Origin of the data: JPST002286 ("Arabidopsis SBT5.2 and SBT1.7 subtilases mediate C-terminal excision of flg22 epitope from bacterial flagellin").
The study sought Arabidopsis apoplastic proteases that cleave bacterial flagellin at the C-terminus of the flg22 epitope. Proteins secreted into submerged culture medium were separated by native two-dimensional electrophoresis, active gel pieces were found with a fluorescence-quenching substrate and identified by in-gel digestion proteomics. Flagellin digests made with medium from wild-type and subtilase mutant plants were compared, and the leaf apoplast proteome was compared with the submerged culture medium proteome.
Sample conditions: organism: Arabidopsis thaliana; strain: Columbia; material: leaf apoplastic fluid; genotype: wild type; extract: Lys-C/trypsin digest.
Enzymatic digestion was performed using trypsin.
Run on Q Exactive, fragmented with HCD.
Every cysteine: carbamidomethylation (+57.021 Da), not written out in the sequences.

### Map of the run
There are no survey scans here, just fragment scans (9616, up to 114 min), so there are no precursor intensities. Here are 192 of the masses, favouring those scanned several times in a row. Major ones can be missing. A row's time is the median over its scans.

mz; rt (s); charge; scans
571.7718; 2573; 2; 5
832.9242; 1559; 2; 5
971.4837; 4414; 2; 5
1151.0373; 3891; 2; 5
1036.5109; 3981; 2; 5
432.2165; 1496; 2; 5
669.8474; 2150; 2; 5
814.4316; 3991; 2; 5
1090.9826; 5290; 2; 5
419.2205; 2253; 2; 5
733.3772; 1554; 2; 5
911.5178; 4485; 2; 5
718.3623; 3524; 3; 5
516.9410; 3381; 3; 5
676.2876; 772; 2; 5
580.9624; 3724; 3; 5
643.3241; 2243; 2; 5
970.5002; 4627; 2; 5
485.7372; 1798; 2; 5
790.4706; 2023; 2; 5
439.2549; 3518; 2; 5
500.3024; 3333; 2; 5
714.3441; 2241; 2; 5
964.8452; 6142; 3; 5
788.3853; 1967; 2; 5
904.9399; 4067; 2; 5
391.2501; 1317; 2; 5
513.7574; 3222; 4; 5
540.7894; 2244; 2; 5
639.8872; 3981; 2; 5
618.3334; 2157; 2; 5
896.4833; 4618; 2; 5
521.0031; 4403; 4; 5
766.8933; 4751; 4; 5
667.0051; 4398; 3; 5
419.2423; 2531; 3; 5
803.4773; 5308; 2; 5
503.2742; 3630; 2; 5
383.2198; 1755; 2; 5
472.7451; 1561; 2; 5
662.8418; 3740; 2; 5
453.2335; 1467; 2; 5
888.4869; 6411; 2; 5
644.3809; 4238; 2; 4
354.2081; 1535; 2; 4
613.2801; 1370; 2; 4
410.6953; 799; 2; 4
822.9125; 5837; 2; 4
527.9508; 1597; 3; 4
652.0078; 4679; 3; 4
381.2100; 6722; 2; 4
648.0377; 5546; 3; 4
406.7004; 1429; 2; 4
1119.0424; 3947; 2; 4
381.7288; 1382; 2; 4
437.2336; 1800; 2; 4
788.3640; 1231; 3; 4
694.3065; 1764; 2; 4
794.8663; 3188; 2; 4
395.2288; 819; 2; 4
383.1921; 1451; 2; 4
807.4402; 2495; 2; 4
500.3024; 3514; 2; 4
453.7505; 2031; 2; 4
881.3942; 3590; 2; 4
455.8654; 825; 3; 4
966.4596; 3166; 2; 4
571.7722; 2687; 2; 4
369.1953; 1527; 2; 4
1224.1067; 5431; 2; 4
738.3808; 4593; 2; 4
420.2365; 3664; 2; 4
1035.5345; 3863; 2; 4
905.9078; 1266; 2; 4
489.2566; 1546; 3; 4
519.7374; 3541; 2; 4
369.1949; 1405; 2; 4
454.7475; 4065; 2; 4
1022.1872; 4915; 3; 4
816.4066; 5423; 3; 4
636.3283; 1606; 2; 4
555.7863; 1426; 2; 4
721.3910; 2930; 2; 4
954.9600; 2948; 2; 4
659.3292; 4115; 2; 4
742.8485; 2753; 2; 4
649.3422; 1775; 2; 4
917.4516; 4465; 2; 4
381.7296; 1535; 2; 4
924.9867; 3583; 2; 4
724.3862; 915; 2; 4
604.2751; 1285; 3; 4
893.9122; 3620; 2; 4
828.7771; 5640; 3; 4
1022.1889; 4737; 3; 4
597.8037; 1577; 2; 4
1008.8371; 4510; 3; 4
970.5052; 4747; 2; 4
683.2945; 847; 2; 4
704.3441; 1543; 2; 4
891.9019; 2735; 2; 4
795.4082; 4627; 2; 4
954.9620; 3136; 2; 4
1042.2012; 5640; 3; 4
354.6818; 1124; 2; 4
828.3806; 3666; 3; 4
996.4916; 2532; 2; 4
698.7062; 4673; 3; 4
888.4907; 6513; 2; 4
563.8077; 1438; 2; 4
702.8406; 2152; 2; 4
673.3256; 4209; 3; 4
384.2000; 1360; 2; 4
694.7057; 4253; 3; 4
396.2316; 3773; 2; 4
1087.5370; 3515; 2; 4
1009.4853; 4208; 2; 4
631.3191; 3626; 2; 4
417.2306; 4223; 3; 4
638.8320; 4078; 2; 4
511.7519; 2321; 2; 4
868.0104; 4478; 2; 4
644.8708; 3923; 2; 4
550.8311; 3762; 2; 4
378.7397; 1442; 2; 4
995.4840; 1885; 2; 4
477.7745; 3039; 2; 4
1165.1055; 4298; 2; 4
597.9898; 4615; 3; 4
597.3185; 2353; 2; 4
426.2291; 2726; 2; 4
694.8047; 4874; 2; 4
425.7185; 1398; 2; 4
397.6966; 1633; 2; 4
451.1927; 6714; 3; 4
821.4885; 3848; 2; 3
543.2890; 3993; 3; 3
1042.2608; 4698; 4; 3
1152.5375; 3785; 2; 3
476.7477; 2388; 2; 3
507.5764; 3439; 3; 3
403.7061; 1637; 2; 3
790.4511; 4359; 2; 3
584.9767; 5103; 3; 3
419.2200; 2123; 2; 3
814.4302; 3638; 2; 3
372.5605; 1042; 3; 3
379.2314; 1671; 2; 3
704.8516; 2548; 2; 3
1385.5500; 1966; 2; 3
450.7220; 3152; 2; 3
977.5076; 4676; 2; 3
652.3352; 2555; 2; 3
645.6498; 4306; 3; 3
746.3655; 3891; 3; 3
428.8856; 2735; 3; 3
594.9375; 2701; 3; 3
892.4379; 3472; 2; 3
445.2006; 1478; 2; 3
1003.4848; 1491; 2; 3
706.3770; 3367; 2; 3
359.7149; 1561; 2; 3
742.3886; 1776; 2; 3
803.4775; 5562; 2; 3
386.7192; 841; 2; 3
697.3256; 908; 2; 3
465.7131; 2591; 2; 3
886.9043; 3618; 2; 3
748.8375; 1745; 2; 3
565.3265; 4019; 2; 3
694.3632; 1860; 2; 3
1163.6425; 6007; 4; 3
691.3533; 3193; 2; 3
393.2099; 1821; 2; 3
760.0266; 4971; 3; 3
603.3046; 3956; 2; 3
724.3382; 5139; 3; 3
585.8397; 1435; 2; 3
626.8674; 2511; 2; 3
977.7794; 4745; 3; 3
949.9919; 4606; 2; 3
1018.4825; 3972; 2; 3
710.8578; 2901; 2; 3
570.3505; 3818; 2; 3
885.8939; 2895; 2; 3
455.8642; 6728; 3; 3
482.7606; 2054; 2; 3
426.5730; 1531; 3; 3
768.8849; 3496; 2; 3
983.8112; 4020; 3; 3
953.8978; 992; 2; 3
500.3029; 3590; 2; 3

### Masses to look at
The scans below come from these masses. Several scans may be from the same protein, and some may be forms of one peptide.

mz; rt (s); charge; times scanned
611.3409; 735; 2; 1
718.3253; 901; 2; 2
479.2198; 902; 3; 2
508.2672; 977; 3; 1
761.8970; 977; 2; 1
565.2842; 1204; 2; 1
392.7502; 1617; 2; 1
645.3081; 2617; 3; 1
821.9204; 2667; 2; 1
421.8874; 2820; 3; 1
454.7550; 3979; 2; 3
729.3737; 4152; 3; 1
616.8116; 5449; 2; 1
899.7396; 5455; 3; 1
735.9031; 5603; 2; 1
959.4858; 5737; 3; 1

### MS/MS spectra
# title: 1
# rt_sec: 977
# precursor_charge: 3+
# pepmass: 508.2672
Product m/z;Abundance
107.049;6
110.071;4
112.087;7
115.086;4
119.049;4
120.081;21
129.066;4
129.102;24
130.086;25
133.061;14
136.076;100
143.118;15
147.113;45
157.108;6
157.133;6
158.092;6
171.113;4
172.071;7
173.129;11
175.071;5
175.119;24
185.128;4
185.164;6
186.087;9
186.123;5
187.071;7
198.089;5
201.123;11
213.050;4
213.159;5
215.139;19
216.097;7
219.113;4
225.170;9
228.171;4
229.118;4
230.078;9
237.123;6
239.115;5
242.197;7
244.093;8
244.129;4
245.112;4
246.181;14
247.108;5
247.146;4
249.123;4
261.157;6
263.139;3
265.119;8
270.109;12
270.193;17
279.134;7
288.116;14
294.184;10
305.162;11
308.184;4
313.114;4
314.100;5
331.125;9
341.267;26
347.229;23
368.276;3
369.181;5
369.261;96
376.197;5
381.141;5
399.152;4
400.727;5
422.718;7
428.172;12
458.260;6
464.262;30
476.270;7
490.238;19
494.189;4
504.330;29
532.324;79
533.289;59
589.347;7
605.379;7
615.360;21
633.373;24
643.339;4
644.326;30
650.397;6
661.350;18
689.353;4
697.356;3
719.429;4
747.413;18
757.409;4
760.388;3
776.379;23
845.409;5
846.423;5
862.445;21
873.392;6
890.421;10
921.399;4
Annotated peaks:
- 112.087: R-NH3 immonium
- 129.102: y1-H2O
- 130.086: y1-NH3
- 136.076: Y immonium
- 147.113: y1
- 158.092: QG-CO internal
- 173.129: TV-CO internal
- 185.164: LV-CO internal
- 186.087: QG internal
- 187.071: GE internal
- 198.089: TN-H2O internal
- 201.123: TV internal
- 213.159: LV internal
- 216.097: TN internal
- 228.171: y2-H2O
- 230.078: ND internal
- 237.123: YT-CO internal
- 242.197: a2
- 244.093: DQ internal
- 246.181: y2
- 247.108: YT-H2O internal
- 263.139: VY internal
- 265.119: YT internal
- 270.109: GET-H2O internal
- 270.193: b2
- 288.116: GET internal
- 308.184: b5-H2O^2
- 313.114: TND-H2O internal
- 331.125: TND internal
- 341.267: a3
- 347.229: y3
- 369.261: b3
- 422.718: b7-H2O^2
- 458.260: y4-H2O
- 476.270: y4
- 494.189: YTND internal
- 504.330: a4
- 532.324: b4
- 533.289: y5
- 605.379: a5
- 615.360: b5-H2O
- 633.373: b5
- 643.339: y6-H2O
- 644.326: y6-NH3
- 661.350: y6
- 747.413: b6
- 776.379: y7
- 845.409: b7-NH3
- 862.445: b7
- 873.392: y8-NH3
- 890.421: y8
Proposed sequence: RLVYTNDQGETVK [firm]
From: Ferredoxin--NADP reductase, leaf isozyme 2, chloroplastic (LFNR2, Q8W493, Arabidopsis thaliana)

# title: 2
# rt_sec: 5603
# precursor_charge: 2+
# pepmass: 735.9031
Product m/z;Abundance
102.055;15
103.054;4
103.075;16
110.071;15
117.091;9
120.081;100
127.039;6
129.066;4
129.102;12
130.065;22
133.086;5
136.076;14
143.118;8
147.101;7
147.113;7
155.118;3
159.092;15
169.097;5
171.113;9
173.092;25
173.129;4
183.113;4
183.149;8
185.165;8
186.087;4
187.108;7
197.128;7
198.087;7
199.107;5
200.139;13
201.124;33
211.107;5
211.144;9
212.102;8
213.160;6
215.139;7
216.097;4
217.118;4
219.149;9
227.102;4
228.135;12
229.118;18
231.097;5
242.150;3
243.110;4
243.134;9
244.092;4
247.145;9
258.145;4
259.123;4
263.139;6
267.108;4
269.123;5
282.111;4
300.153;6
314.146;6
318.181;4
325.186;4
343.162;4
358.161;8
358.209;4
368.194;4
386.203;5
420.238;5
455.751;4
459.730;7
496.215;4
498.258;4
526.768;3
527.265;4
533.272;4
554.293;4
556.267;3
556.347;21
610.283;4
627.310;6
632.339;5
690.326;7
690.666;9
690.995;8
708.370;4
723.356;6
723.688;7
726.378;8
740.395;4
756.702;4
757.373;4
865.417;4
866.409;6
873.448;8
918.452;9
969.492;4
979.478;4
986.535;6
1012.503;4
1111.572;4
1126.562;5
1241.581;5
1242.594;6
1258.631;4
Annotated peaks: none made
Proposed sequence: unknown

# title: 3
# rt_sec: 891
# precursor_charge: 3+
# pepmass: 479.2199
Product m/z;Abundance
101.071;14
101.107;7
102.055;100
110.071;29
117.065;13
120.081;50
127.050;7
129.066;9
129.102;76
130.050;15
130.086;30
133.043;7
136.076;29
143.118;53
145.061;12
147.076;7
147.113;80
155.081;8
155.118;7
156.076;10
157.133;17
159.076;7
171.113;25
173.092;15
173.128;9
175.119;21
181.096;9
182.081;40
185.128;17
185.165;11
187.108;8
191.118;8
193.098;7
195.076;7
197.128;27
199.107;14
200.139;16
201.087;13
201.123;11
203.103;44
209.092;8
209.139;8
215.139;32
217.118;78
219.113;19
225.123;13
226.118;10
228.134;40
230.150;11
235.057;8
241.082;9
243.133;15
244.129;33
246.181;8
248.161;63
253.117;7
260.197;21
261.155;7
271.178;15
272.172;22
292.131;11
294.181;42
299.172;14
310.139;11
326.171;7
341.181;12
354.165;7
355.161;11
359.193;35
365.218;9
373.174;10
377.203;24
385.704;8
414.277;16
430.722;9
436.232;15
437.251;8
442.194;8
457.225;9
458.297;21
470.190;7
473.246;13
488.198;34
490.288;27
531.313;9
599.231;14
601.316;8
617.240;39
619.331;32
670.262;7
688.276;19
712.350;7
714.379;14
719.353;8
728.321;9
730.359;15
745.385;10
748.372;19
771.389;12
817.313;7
Annotated peaks:
- 101.107: a1
- 102.055: E immonium
- 129.102: y1-H2O
- 130.086: y1-NH3
- 147.113: y1
- 226.118: b2-H2O
- 230.150: y2-H2O
- 244.129: b2
- 248.161: y2
- 355.161: b3-H2O
- 359.193: y3-H2O
- 373.174: b3
- 377.203: y3
- 470.190: b4-H2O
- 488.198: b4
- 490.288: y4
- 599.231: b5-H2O
- 601.316: y5-H2O
- 617.240: b5
- 619.331: y5
- 670.262: b6-H2O
- 688.276: b6
- 730.359: y6-H2O
- 748.372: y6
- 817.313: b7
Proposed sequence: KDEDEAEEIETK [firm]
From: Metacaspase-4 (AMC4, O64517, Arabidopsis thaliana)

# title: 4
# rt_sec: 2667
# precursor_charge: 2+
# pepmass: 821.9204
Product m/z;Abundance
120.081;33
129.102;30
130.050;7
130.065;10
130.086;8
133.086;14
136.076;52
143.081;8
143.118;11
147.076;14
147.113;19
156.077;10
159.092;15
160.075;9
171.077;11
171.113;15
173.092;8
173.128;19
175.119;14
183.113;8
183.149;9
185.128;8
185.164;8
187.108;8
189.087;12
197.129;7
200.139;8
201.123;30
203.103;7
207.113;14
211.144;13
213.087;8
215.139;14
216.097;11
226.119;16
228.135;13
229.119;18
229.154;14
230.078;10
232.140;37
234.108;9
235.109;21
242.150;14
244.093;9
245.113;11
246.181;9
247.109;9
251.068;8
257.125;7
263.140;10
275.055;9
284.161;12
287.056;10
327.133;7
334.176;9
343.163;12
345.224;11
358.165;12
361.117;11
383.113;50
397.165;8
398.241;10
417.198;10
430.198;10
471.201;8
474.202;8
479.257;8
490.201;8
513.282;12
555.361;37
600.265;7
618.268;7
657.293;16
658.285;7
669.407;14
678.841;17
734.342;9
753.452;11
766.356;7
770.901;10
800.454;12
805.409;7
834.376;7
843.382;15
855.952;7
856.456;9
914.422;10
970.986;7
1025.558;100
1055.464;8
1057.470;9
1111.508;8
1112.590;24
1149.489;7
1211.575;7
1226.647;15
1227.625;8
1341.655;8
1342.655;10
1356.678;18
Annotated peaks:
- 171.077: b2-H2O
- 175.119: y1
- 189.087: b2
- 232.140: y2
- 284.161: b3-H2O
- 343.163: LDN internal
- 345.224: y3
- 417.198: b4
- 471.201: PQMN internal
- 513.282: y9^2
- 555.361: y5
- 600.265: b6-H2O
- 618.268: b6
- 669.407: y6
- 843.382: b8
- 1025.558: y9
- 1112.590: y10
- 1341.655: y12
- 1342.655: y12+i
Proposed sequence: TSLDNSPQMNPIIGR [good]
From: Prolyl endopeptidase (At1g76140, F4I2A0, Arabidopsis thaliana)

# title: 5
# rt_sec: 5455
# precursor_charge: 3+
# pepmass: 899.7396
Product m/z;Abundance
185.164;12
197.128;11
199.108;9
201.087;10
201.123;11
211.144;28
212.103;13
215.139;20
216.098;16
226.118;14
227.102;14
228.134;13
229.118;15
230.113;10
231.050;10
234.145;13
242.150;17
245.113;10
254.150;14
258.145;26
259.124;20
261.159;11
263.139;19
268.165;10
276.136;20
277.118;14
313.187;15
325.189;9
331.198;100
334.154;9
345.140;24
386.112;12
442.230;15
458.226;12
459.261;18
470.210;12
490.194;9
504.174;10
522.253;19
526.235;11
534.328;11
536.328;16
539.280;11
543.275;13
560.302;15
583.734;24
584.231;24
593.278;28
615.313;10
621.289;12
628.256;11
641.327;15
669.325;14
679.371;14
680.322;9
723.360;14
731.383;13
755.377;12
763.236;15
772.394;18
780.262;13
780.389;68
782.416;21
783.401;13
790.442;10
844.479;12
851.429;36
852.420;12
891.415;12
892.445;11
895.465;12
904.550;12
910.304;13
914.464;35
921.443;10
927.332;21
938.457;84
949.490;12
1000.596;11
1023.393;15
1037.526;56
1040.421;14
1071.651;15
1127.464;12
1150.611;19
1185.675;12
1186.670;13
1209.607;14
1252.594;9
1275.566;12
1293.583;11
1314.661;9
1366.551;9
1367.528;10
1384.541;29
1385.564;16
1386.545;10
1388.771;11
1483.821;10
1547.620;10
Annotated peaks:
- 216.098: SGA internal
- 234.145: y2
- 258.145: ISG internal
- 313.187: y3-H2O
- 331.198: y3
- 345.140: SGAE internal
- 386.112: b3-NH3
- 442.230: y4-NH3
- 459.261: y4
- 543.275: y5-NH3
- 560.302: y5
- 723.360: y6
- 763.236: b6-NH3
- 780.262: b6
- 780.389: y7
- 851.429: y8
- 910.304: b7-NH3
- 921.443: y9-NH3
- 927.332: b7
- 938.457: y9
- 1023.393: b8-NH3
- 1037.526: y10
- 1040.421: b8
- 1127.464: b9
- 1150.611: y11
- 1366.551: b12-H2O
- 1367.528: b12-NH3
- 1384.541: b12
- 1547.620: b13
Proposed sequence: QNCFDDFISGAEYLVSAGYTQPSK [firm]
From: Prolyl endopeptidase (At1g76140, F4I2A0, Arabidopsis thaliana)

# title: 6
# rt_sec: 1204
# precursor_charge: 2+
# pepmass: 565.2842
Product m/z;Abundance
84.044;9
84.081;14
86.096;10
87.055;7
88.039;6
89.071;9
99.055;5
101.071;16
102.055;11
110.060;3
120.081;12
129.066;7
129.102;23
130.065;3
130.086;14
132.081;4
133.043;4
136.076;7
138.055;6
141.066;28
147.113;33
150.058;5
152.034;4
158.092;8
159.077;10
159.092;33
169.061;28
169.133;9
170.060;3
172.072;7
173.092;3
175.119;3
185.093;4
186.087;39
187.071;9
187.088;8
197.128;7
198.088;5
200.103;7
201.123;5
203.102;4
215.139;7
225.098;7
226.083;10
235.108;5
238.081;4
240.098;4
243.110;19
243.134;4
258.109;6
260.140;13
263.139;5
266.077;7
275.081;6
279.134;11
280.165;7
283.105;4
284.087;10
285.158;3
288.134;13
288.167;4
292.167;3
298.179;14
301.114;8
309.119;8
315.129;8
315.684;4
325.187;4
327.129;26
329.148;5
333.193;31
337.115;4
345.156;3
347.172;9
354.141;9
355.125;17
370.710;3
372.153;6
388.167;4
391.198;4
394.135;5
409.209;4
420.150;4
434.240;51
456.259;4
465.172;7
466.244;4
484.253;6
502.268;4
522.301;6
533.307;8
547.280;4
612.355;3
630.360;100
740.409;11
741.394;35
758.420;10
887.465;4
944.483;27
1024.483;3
Annotated peaks:
- 84.044: E-H2O immonium
- 84.081: K-NH3 immonium
- 87.055: N immonium
- 101.071: Q immonium
- 102.055: E immonium
- 129.102: y1-H2O
- 130.086: y1-NH3
- 147.113: y1
- 158.092: a2
- 159.077: GE-CO internal
- 159.092: W immonium
- 169.061: b2-NH3
- 169.133: PV-CO internal
- 172.072: NG internal
- 186.087: b2
- 187.071: GE internal
- 197.128: PV internal
- 201.123: VT internal
- 225.098: b3-H2O
- 226.083: b3-NH3
- 240.098: EQ-H2O internal
- 243.110: b3
- 258.109: EQ internal
- 260.140: TW-CO internal
- 280.165: PVT-H2O internal
- 283.105: NGE-H2O internal
- 288.134: TW internal
- 298.179: PVT internal
- 301.114: NGE internal
- 315.129: GEQ internal
- 315.684: y5^2
- 325.187: QPV internal
- 333.193: y2
- 354.141: b4-H2O
- 355.125: b4-NH3
- 370.710: y6-H2O^2
- 372.153: b4
- 434.240: y3
- 484.253: PVTW internal
- 533.307: y4
- 612.355: y5-H2O
- 630.360: y5
- 740.409: y6-H2O
- 741.394: y6-NH3
- 758.420: y6
- 887.465: y7
- 944.483: y8
Proposed sequence: ANGEQPVTWK [firm]
From: Glycerate dehydrogenase HPR, peroxisomal (HPR, Q9C9W5, Arabidopsis thaliana)

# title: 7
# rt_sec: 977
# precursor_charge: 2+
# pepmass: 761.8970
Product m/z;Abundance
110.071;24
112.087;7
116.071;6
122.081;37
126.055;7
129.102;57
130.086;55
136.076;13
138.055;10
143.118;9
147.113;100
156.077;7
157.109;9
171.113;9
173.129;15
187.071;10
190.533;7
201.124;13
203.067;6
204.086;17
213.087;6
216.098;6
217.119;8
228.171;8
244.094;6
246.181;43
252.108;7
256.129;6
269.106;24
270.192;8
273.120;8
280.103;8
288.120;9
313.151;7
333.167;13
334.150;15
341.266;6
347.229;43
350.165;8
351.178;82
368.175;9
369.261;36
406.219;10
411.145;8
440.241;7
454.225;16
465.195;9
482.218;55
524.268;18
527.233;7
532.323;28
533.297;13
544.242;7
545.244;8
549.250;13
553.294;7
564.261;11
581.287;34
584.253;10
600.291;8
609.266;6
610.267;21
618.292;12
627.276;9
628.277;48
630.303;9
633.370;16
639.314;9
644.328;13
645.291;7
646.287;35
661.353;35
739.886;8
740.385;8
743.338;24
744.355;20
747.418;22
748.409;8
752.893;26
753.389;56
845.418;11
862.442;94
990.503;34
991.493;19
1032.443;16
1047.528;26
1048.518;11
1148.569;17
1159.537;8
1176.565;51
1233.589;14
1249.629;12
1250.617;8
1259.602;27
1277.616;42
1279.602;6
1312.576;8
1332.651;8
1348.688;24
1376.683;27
Same neutral mass as scan 1, at another charge and at about the same time. Shared peaks include that scan's b5, b6, b7, y1, y2, y3, y5 and y6.
Annotated peaks:
- 112.087: R-NH3 immonium
- 129.102: y1-H2O
- 130.086: y1-NH3
- 136.076: Y immonium
- 147.113: y1
- 173.129: TV-CO internal
- 187.071: GE internal
- 201.124: TV internal
- 216.098: TN internal
- 228.171: y2-H2O
- 244.094: DQ internal
- 246.181: y2
- 270.192: b2
- 288.120: GET internal
- 341.266: a3
- 347.229: y3
- 369.261: b3
- 524.268: b9^2
- 532.323: b4
- 533.297: y5
- 618.292: y11-H2O^2
- 630.303: b11-H2O^2
- 633.370: b5
- 639.314: b11^2
- 644.328: y6-NH3
- 661.353: y6
- 747.418: b6
- 752.893: p-H2O^2
- 753.389: p-NH3^2
- 845.418: b7-NH3
- 862.442: b7
- 990.503: b8
- 1047.528: b9
- 1148.569: a10
- 1159.537: b10-NH3
- 1176.565: b10
- 1259.602: b11-H2O
- 1277.616: b11
- 1348.688: y12-H2O
- 1376.683: b12
Proposed sequence: RLVYTNDQGETVK [firm]
From: Ferredoxin--NADP reductase, leaf isozyme 2, chloroplastic (LFNR2, Q8W493, Arabidopsis thaliana)

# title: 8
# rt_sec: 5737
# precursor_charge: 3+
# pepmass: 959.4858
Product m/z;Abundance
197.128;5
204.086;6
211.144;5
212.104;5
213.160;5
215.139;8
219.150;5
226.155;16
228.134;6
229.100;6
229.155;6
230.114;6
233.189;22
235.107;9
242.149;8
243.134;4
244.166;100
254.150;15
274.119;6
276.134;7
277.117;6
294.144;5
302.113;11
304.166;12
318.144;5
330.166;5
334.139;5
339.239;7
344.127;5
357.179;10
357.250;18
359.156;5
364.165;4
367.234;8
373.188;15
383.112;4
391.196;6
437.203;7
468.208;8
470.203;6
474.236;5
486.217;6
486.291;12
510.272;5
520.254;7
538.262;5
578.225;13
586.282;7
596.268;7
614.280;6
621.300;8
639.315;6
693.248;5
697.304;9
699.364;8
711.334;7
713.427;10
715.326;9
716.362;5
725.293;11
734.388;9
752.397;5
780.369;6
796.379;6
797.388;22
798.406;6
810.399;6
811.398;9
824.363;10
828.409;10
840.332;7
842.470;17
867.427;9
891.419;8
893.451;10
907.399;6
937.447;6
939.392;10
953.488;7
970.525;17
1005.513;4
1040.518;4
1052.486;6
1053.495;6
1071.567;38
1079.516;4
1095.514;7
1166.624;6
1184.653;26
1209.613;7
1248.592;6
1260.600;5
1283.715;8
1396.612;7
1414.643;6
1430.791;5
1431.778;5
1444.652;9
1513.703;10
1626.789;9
Annotated peaks:
- 197.128: TL-H2O internal
- 211.144: IP internal
- 212.104: TQ-H2O internal
- 213.160: VL internal
- 215.139: TL internal
- 226.155: y2-H2O
- 228.134: NI internal
- 229.100: PM internal
- 230.114: TQ internal
- 235.107: FS internal
- 243.134: IE internal
- 244.166: y2
- 277.117: EF internal
- 304.166: b3
- 330.166: TLD internal
- 334.139: GEF internal
- 339.239: y3-H2O
- 344.127: DPM internal
- 357.179: ENI internal
- 357.250: y3
- 359.156: TQE internal
- 373.188: b4-H2O
- 391.196: b4
- 486.217: ENIE internal
- 486.291: y4
- 510.272: a5
- 520.254: b5-H2O
- 538.262: b5
- 578.225: PMYGE internal
- 621.300: b6-H2O
- 639.315: b6
- 713.427: y6
- 725.293: PMYGEF internal
- 734.388: b7-H2O
- 752.397: b7
- 842.470: y7
- 867.427: b8
- 953.488: y8-NH3
- 970.525: y8
- 1053.495: y18-NH3^2
- 1071.567: y9
- 1095.514: b10
- 1166.624: y10-H2O
- 1184.653: y10
- 1283.715: y11
- 1430.791: y12
- 1444.652: b13
Proposed sequence: GVFSFTLDPMYGEFVLTQENIEIPK picked at isotope +2 [firm]
From: Fructose-1,6-bisphosphatase 1, chloroplastic (CFBP1, P25851, Arabidopsis thaliana)

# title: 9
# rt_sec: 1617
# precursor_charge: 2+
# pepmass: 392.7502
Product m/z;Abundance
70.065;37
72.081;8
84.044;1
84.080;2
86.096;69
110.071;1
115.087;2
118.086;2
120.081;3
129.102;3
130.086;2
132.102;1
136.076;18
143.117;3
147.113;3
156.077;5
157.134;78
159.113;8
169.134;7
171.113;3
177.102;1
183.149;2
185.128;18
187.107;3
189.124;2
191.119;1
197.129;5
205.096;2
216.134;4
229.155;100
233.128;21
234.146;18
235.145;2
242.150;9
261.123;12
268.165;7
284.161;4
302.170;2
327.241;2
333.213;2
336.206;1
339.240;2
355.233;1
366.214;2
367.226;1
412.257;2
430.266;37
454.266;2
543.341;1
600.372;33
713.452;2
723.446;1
Annotated peaks:
- 70.065: P immonium
- 72.081: V immonium
- 84.080: K-NH3 immonium
- 86.096: L/I immonium
- 129.102: y1-H2O
- 130.086: y1-NH3
- 143.117: LG-CO internal
- 147.113: y1
- 157.134: a2
- 159.113: VS-CO internal
- 169.134: PV-CO internal
- 171.113: LG internal
- 185.128: b2
- 187.107: VS internal
- 197.129: PV internal
- 216.134: y2-H2O
- 234.146: y2
- 242.150: b3
- 268.165: GLP internal
- 284.161: PVS internal
- 327.241: a4
- 333.213: y3
- 355.233: b4
- 412.257: y4-H2O
- 430.266: y4
- 600.372: y6
- 713.452: y7
Proposed sequence: ALGLPVSK [firm]
From: Glycerate dehydrogenase HPR, peroxisomal (HPR, Q9C9W5, Arabidopsis thaliana)

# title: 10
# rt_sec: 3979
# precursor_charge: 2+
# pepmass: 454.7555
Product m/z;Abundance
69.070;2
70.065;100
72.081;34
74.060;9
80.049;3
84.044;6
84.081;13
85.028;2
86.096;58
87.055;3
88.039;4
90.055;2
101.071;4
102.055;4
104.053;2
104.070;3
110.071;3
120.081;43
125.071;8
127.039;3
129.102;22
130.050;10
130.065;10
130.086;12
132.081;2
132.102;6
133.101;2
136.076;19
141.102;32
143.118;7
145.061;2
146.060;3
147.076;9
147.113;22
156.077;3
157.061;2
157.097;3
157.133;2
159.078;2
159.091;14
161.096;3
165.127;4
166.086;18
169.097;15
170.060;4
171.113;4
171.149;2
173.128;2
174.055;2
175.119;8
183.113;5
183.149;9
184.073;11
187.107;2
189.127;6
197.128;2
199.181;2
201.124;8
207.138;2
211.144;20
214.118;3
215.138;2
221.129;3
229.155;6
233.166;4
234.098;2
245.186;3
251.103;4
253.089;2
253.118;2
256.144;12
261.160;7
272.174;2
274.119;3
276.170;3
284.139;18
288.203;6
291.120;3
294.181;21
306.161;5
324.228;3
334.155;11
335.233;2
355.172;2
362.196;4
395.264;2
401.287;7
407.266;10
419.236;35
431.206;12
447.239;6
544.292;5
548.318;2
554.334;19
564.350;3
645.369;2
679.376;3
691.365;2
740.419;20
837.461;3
Annotated peaks:
- 70.065: P immonium
- 84.081: K-NH3 immonium
- 86.096: L/I immonium
- 120.081: F immonium
- 129.102: y1-H2O
- 130.086: y1-NH3
- 141.102: a2
- 147.113: y1
- 159.091: W immonium
- 169.097: b2
- 233.166: FL-CO internal
- 256.144: PW-CO internal
- 261.160: FL internal
- 276.170: y2-H2O
- 284.139: PW internal
- 294.181: y2
- 306.161: WF-CO internal
- 334.155: WF internal
- 355.172: b3
- 362.196: y5-NH3^2
- 407.266: y3
- 419.236: y6^2
- 431.206: PWF internal
- 447.239: WFL internal
- 544.292: PWFL internal
- 554.334: y4
- 740.419: y5
- 837.461: y6
Proposed sequence: APWFLFK [firm]
From: Methionine--tRNA ligase, chloroplastic/mitochondrial (OVA1, Q9M2T9, Arabidopsis thaliana)

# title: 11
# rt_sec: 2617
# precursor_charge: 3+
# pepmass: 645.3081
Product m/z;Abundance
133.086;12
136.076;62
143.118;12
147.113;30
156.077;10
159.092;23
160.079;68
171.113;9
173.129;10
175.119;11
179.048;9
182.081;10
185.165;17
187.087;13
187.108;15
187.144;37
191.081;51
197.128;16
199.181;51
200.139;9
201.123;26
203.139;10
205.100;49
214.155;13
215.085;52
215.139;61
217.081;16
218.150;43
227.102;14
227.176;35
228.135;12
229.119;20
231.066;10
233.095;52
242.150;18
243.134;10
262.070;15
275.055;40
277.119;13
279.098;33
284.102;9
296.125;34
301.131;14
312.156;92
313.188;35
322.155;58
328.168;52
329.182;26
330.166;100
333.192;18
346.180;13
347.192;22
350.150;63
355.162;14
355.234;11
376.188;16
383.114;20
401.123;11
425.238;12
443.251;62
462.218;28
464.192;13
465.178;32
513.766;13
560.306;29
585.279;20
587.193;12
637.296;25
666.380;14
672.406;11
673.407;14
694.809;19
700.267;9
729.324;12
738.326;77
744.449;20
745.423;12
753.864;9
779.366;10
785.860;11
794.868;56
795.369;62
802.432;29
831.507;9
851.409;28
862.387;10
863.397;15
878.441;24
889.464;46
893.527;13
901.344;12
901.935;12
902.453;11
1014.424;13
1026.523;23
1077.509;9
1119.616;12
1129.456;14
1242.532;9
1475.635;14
Annotated peaks:
- 147.113: y1
- 200.139: y2-H2O
- 201.123: y2-NH3
- 205.100: a2
- 215.085: b2-H2O
- 218.150: y2
- 228.135: GGL internal
- 233.095: b2
- 328.168: b3-H2O
- 329.182: y3-H2O
- 330.166: y3-NH3
- 346.180: b3
- 347.192: y3
- 462.218: y4
- 513.766: y10^2
- 637.296: y12^2
- 694.809: y13^2
- 729.324: y14-H2O^2
- 738.326: y14^2
- 785.860: y15-H2O^2
- 794.868: y15^2
- 795.369: y15^2+i
- 802.432: y8
- 851.409: y16^2
- 889.464: y9
- 901.935: y17^2
- 1026.523: y10
- 1475.635: y14
Proposed sequence: MTIISDSCHSGGLIDEAK [firm]
From: Metacaspase-4 (AMC4, O64517, Arabidopsis thaliana)

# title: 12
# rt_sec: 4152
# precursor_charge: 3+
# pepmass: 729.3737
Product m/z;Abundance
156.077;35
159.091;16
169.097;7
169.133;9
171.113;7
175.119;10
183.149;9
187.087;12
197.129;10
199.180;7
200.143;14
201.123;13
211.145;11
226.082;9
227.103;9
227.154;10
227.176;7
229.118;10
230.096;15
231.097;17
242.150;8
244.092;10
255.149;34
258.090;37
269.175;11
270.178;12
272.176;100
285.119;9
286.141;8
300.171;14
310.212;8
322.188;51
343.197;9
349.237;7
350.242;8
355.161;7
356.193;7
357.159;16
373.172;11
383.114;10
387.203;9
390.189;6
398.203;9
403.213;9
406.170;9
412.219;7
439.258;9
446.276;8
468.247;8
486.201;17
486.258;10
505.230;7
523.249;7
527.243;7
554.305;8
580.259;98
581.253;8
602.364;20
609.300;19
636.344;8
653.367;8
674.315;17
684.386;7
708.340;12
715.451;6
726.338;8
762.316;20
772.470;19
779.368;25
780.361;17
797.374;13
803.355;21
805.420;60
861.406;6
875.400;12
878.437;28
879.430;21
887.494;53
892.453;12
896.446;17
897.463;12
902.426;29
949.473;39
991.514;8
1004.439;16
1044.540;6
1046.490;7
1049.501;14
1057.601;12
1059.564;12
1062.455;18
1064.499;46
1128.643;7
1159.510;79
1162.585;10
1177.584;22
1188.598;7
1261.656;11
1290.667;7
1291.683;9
Annotated peaks:
- 175.119: y1
- 226.082: b2-H2O
- 242.150: AAV internal
- 244.092: b2
- 286.141: LDG internal
- 322.188: y2
- 356.193: VNAA internal
- 373.172: LDGS internal
- 403.213: y7^2
- 412.219: NPTV internal
- 523.249: b5-H2O
- 609.300: y5
- 726.338: b7
- 779.368: b8-H2O
- 797.374: b8
- 805.420: y7
- 878.437: b9-H2O
- 892.453: y8
- 896.446: b9
- 949.473: y9
- 991.514: b10-H2O
- 1046.490: y10-H2O
- 1064.499: y10
- 1177.584: y11
- 1290.667: y12
Proposed sequence: ENPTVNAAVILDGSPVTADFR [firm]
From: Protease inhibitor (At2g38870, Q9ZV18, Arabidopsis thaliana)

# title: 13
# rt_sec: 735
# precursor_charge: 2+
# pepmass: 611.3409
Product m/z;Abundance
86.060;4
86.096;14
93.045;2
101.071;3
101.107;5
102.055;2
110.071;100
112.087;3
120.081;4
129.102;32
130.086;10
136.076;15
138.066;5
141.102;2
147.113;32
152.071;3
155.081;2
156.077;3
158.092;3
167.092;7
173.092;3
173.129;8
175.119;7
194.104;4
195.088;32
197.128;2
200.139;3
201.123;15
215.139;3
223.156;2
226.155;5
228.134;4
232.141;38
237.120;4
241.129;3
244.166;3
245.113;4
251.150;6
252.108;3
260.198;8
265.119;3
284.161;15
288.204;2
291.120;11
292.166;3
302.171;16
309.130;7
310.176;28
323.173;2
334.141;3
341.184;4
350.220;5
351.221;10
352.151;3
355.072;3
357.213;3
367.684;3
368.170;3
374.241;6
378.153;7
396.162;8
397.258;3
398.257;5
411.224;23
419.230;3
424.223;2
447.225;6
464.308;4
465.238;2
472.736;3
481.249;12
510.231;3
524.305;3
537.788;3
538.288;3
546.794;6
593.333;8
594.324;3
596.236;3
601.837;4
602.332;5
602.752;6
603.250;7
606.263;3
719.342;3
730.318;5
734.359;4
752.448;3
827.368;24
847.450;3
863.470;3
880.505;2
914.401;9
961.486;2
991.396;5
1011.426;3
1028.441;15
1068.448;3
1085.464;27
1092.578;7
Annotated peaks:
- 86.096: L/I immonium
- 101.071: Q immonium
- 101.107: a1
- 110.071: H immonium
- 129.102: y1-H2O
- 130.086: y1-NH3
- 147.113: y1
- 226.155: b2
- 260.198: y2
- 323.173: b3-H2O
- 341.184: b3
- 357.213: y3-NH3
- 367.684: b7^2
- 374.241: y3
- 424.223: b8^2
- 472.736: b9-NH3^2
- 481.249: b9^2
- 537.788: b10^2
- 538.288: y10-NH3^2
- 546.794: y10^2
- 601.837: p-H2O^2
- 602.332: p-NH3^2
- 606.263: PDQGAH internal
- 734.359: b7
- 752.448: y7
- 847.450: b8
- 863.470: y8-NH3
- 880.505: y8
- 961.486: b9
- 1092.578: y10
Proposed sequence: KPDQGAHINLK picked at isotope +1 [firm]
From: Small ubiquitin-related modifier 2 (SUMO2, Q9FLP6, Arabidopsis thaliana)

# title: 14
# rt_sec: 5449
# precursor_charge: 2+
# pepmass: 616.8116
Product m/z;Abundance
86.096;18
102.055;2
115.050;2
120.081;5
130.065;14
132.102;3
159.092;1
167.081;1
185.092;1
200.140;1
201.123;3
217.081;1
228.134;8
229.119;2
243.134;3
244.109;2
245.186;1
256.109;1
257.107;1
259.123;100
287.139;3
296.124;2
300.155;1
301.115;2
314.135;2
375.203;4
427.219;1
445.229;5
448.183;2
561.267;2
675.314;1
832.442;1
Annotated peaks: none made
Proposed sequence: no confident match

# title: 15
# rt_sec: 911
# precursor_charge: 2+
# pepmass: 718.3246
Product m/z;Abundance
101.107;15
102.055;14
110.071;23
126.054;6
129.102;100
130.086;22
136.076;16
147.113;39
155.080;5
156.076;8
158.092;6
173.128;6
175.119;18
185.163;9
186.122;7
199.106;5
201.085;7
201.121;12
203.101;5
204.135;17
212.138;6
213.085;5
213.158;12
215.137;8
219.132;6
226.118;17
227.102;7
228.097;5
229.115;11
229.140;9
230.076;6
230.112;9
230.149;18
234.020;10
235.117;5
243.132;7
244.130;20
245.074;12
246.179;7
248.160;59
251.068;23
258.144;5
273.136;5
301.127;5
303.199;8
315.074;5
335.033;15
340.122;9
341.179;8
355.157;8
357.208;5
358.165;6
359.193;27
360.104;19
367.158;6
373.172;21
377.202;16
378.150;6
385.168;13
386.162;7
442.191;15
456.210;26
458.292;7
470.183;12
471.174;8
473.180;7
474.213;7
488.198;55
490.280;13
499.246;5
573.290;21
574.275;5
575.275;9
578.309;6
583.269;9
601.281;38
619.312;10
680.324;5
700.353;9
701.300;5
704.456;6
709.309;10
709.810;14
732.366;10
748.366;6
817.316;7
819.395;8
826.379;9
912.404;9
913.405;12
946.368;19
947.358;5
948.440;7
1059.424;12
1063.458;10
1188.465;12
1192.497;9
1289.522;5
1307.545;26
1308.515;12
Same neutral mass as scan 3, at another charge and at about the same time. Shared peaks include that scan's b3, b4, b7, y1, y2, y3, y4 and y6.
Annotated peaks:
- 101.107: a1
- 102.055: E immonium
- 129.102: y1-H2O
- 130.086: y1-NH3
- 147.113: y1
- 226.118: b2-H2O
- 227.102: b2-NH3
- 230.149: y2-H2O
- 244.130: b2
- 248.160: y2
- 355.157: b3-H2O
- 359.193: y3-H2O
- 360.104: DED internal
- 373.172: b3
- 377.202: y3
- 470.183: b4-H2O
- 471.174: b4-NH3
- 488.198: b4
- 490.280: y4
- 709.309: p-H2O^2
- 709.810: p-NH3^2
- 748.366: y6
- 817.316: b7
- 819.395: y7
- 946.368: b8
- 948.440: y8
- 1063.458: y9
- 1289.522: b11
- 1307.545: y11
Proposed sequence: KDEDEAEEIETK [firm]
From: Metacaspase-4 (AMC4, O64517, Arabidopsis thaliana)

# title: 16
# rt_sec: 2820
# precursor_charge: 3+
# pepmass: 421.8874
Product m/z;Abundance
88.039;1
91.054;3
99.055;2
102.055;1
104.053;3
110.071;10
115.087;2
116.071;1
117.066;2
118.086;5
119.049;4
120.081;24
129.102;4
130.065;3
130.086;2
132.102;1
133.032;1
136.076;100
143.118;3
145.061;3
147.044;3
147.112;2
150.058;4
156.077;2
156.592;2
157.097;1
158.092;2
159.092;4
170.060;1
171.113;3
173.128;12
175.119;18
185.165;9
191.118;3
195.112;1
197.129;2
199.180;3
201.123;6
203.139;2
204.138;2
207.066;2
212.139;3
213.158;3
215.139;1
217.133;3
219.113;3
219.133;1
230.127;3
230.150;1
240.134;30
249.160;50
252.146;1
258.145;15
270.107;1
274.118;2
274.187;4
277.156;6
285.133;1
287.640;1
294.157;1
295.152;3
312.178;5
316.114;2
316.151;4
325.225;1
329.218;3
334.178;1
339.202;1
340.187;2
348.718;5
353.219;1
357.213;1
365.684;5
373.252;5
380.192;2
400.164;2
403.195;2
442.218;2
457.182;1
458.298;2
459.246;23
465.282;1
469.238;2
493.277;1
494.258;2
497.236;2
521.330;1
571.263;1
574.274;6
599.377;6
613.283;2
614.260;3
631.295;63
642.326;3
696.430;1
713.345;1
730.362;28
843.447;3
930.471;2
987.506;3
Annotated peaks:
- 88.039: D immonium
- 110.071: H immonium
- 117.066: GS-CO internal
- 120.081: F immonium
- 129.102: VG-CO internal
- 136.076: Y immonium
- 143.118: IG-CO internal
- 145.061: GS internal
- 156.592: y2^2
- 157.097: VG internal
- 158.092: y1-NH3
- 171.113: IG internal
- 173.128: SL-CO internal
- 175.119: y1
- 185.165: LV-CO internal
- 201.123: SL internal
- 213.158: LV internal
- 230.127: y3^2
- 240.134: IGS-H2O internal
- 249.160: a2
- 258.145: IGS internal
- 277.156: b2
- 285.133: FH internal
- 287.640: y4^2
- 295.152: y2-NH3
- 312.178: y2
- 316.151: y5^2
- 334.178: b3
- 357.213: GSLV internal
- 365.684: y6^2
- 400.164: DFH internal
- 403.195: b4-H2O
- 442.218: y3-NH3
- 457.182: GDFH internal
- 459.246: y3
- 494.258: y9^2
- 574.274: y4
- 613.283: y5-H2O
- 631.295: y5
- 730.362: y6
- 843.447: y7
- 930.471: y8
- 987.506: y9
Proposed sequence: YIGSLVGDFHR [firm]
From: Fructose-1,6-bisphosphatase 1, chloroplastic (CFBP1, P25851, Arabidopsis thaliana)

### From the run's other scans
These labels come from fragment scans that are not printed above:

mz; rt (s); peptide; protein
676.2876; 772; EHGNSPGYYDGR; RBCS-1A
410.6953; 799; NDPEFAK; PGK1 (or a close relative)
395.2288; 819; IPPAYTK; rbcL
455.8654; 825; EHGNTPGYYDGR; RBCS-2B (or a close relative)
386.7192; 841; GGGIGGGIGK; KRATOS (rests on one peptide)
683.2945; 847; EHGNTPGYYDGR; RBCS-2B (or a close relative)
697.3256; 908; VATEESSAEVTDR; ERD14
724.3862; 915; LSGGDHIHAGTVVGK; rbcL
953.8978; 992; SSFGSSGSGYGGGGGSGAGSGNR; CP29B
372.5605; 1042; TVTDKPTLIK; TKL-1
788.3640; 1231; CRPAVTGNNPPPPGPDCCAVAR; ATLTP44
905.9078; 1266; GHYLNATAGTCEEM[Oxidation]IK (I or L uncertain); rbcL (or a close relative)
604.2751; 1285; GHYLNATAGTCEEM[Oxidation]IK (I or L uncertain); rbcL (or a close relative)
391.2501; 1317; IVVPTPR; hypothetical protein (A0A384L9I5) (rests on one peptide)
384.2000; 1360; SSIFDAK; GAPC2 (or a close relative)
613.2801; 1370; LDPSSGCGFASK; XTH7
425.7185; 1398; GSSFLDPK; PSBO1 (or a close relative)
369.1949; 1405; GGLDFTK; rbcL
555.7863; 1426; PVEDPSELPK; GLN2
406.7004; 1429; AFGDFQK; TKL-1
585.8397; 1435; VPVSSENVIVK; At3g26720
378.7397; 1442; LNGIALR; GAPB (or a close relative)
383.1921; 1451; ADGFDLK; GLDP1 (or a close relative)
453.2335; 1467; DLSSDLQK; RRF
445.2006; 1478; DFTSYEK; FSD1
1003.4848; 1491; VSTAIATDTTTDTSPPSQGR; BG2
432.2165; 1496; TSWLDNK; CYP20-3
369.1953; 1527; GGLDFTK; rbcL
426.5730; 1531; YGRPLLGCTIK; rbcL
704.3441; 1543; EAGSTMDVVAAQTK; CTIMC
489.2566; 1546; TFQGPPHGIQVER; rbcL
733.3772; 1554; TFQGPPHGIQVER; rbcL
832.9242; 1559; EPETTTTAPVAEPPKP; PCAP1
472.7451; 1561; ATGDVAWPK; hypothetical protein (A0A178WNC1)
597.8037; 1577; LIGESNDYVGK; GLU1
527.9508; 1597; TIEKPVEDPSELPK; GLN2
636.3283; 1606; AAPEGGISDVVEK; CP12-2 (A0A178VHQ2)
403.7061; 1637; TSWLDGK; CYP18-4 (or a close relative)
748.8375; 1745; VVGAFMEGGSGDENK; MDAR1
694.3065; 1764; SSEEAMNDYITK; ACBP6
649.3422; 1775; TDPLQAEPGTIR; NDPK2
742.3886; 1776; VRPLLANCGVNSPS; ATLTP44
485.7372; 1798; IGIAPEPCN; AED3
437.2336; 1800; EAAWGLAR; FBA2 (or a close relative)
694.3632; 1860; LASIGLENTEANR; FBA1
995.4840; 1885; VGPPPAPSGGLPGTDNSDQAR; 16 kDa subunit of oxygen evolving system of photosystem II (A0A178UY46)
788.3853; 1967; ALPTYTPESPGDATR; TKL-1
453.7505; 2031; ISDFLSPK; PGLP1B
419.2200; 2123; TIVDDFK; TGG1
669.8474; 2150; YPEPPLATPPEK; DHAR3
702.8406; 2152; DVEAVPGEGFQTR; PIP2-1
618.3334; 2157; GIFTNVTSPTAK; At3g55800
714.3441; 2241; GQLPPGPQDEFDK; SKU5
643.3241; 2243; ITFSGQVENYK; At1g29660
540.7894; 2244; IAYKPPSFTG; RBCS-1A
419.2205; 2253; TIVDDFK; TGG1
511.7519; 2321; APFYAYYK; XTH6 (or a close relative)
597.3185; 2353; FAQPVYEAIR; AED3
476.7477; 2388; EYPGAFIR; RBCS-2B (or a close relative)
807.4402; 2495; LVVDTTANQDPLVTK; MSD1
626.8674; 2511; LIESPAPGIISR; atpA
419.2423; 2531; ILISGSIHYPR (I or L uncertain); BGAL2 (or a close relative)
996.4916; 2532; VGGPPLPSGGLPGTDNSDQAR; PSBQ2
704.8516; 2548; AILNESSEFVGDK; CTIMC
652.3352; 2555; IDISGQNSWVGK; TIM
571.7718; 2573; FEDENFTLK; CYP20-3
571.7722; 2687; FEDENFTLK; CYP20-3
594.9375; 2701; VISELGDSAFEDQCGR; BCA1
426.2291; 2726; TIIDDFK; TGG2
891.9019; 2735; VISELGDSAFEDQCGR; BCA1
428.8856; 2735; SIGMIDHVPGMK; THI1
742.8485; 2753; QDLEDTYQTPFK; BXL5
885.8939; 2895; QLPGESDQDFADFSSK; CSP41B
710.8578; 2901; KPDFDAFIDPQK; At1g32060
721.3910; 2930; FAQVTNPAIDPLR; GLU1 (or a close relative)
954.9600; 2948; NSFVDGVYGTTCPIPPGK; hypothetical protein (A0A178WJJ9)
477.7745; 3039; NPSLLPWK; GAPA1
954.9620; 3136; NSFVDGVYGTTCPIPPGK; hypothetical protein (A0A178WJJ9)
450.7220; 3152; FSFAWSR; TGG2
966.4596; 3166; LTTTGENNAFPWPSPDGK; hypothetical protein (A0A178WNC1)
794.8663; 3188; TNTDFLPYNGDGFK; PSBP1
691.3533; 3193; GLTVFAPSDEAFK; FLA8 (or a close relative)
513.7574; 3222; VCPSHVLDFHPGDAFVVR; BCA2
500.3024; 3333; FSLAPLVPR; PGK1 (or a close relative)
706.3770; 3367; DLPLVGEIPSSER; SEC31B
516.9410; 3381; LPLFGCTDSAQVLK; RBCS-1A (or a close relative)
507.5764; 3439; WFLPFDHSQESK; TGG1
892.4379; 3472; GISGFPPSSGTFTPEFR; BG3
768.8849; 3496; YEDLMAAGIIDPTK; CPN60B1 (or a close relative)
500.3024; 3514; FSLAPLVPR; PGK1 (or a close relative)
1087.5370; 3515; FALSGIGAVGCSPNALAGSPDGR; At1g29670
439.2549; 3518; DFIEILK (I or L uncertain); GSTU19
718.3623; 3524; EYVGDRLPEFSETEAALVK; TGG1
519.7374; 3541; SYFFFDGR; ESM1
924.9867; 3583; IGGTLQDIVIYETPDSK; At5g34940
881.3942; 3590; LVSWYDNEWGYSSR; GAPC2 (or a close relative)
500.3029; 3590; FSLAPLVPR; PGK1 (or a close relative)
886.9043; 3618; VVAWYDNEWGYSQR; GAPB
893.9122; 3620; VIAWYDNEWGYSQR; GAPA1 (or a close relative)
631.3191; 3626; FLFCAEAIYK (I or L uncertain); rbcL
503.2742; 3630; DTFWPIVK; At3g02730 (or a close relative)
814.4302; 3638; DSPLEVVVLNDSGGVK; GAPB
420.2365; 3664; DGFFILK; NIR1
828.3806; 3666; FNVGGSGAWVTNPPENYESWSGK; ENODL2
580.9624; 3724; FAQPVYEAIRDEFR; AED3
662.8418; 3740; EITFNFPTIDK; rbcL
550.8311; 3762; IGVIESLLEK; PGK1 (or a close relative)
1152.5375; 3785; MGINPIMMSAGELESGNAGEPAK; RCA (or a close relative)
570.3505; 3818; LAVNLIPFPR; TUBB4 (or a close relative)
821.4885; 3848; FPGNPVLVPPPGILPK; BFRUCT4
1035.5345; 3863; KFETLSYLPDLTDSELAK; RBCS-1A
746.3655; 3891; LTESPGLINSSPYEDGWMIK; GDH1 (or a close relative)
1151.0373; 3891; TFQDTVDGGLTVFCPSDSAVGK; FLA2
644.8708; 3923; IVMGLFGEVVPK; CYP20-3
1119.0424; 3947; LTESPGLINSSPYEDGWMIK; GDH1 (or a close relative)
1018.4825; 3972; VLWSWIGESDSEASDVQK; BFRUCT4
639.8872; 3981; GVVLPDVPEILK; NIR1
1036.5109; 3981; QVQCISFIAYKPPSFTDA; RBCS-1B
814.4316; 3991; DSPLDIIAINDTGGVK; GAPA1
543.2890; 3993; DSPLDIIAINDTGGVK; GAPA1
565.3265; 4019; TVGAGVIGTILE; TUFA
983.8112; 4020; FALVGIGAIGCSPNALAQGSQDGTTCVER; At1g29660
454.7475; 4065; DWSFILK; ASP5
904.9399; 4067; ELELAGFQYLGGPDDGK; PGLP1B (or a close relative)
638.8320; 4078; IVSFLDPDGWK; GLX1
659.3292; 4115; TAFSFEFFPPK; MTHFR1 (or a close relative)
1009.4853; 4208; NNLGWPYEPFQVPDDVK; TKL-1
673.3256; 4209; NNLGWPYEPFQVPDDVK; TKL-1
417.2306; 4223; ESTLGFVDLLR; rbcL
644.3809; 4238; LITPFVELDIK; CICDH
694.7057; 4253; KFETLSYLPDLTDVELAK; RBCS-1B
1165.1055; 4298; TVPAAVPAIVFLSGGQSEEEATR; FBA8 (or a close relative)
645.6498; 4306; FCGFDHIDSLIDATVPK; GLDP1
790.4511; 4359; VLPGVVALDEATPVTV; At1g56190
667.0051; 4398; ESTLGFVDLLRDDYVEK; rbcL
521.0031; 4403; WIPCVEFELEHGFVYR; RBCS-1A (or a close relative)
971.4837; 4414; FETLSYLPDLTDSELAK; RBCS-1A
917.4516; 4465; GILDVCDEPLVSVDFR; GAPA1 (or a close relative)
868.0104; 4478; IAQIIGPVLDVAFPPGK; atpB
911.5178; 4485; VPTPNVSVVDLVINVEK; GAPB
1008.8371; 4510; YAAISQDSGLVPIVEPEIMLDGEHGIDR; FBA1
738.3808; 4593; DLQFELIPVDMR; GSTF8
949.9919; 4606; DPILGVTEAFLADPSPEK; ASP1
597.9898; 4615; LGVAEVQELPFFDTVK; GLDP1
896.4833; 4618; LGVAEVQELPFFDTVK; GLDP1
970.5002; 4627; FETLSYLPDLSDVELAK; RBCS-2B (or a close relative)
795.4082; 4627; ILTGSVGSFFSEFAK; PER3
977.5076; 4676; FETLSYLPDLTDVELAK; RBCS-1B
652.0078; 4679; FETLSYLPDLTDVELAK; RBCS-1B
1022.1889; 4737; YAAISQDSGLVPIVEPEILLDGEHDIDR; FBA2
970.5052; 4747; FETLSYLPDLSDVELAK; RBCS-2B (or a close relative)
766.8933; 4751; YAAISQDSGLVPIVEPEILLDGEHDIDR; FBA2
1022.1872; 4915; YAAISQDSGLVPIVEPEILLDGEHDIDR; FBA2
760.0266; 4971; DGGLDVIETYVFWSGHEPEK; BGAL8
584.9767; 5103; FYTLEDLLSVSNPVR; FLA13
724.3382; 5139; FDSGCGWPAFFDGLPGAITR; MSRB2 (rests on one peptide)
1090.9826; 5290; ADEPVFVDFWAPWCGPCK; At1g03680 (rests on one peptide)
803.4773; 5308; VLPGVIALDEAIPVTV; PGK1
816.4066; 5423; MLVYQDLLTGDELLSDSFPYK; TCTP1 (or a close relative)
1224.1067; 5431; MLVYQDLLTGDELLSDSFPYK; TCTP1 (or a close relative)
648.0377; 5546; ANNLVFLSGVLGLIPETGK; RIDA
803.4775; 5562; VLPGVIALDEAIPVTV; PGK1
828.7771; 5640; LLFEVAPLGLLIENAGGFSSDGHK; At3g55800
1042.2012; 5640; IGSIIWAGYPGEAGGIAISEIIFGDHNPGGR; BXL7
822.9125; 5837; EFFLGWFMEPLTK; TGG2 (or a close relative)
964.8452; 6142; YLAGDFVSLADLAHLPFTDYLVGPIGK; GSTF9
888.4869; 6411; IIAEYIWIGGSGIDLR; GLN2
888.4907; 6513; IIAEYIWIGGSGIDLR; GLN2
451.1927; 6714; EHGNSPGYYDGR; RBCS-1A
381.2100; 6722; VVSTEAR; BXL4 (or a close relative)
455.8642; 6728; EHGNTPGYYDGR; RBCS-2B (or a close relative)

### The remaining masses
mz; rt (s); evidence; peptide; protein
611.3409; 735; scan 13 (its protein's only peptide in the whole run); KPDQGAHINLK picked at isotope +1; SUMO2 (rests on one peptide)
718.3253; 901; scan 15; KDEDEAEEIETK; AMC4
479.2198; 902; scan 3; KDEDEAEEIETK; AMC4
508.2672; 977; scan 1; RLVYTNDQGETVK; LFNR2
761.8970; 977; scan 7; RLVYTNDQGETVK; LFNR2
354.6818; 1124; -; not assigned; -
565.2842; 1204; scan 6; ANGEQPVTWK; HPR
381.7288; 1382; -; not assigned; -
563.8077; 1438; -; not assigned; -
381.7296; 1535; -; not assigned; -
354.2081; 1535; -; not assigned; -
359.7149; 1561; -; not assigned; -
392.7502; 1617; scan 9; ALGLPVSK; HPR
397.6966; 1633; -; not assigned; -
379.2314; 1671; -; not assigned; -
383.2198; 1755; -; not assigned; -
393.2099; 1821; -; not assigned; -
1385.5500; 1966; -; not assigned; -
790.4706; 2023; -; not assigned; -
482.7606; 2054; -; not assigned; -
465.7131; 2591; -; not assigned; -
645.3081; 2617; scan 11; MTIISDSCHSGGLIDEAK; AMC4
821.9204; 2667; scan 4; TSLDNSPQMNPIIGR; Prolyl endopeptidase (F4I2A0)
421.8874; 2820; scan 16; YIGSLVGDFHR; CFBP1
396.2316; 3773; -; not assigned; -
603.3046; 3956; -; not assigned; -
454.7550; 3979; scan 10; APWFLFK; OVA1
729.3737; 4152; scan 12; ENPTVNAAVILDGSPVTADFR; Protease inhibitor (Q9ZV18)
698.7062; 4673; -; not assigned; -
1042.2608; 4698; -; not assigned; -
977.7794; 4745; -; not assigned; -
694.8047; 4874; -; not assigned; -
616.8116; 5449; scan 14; not assigned; -
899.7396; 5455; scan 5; QNCFDDFISGAEYLVSAGYTQPSK; Prolyl endopeptidase (F4I2A0)
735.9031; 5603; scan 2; not assigned; -
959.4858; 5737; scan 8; GVFSFTLDPMYGEFVLTQENIEIPK picked at isotope +2; CFBP1
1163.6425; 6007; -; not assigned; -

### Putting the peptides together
- Scans 3, 11 and 15: 2 peptides of Metacaspase-4 (AMC4, O64517, Arabidopsis thaliana). These scans cover residues 132-149 and 199-210 of its 418 residues.
- Scans 4 and 5: 2 peptides of Prolyl endopeptidase (At1g76140, F4I2A0, Arabidopsis thaliana). These scans cover residues 602-625 and 744-758 of its 795 residues.
- Scans 6 and 9: 2 peptides of Glycerate dehydrogenase HPR, peroxisomal (HPR, Q9C9W5, Arabidopsis thaliana). These scans cover residues 216-225 and 378-385 of its 386 residues.
- Scans 8 and 16: 2 peptides of Fructose-1,6-bisphosphatase 1, chloroplastic (CFBP1, P25851, Arabidopsis thaliana). These scans cover residues 265-289 and 329-339 of its 417 residues.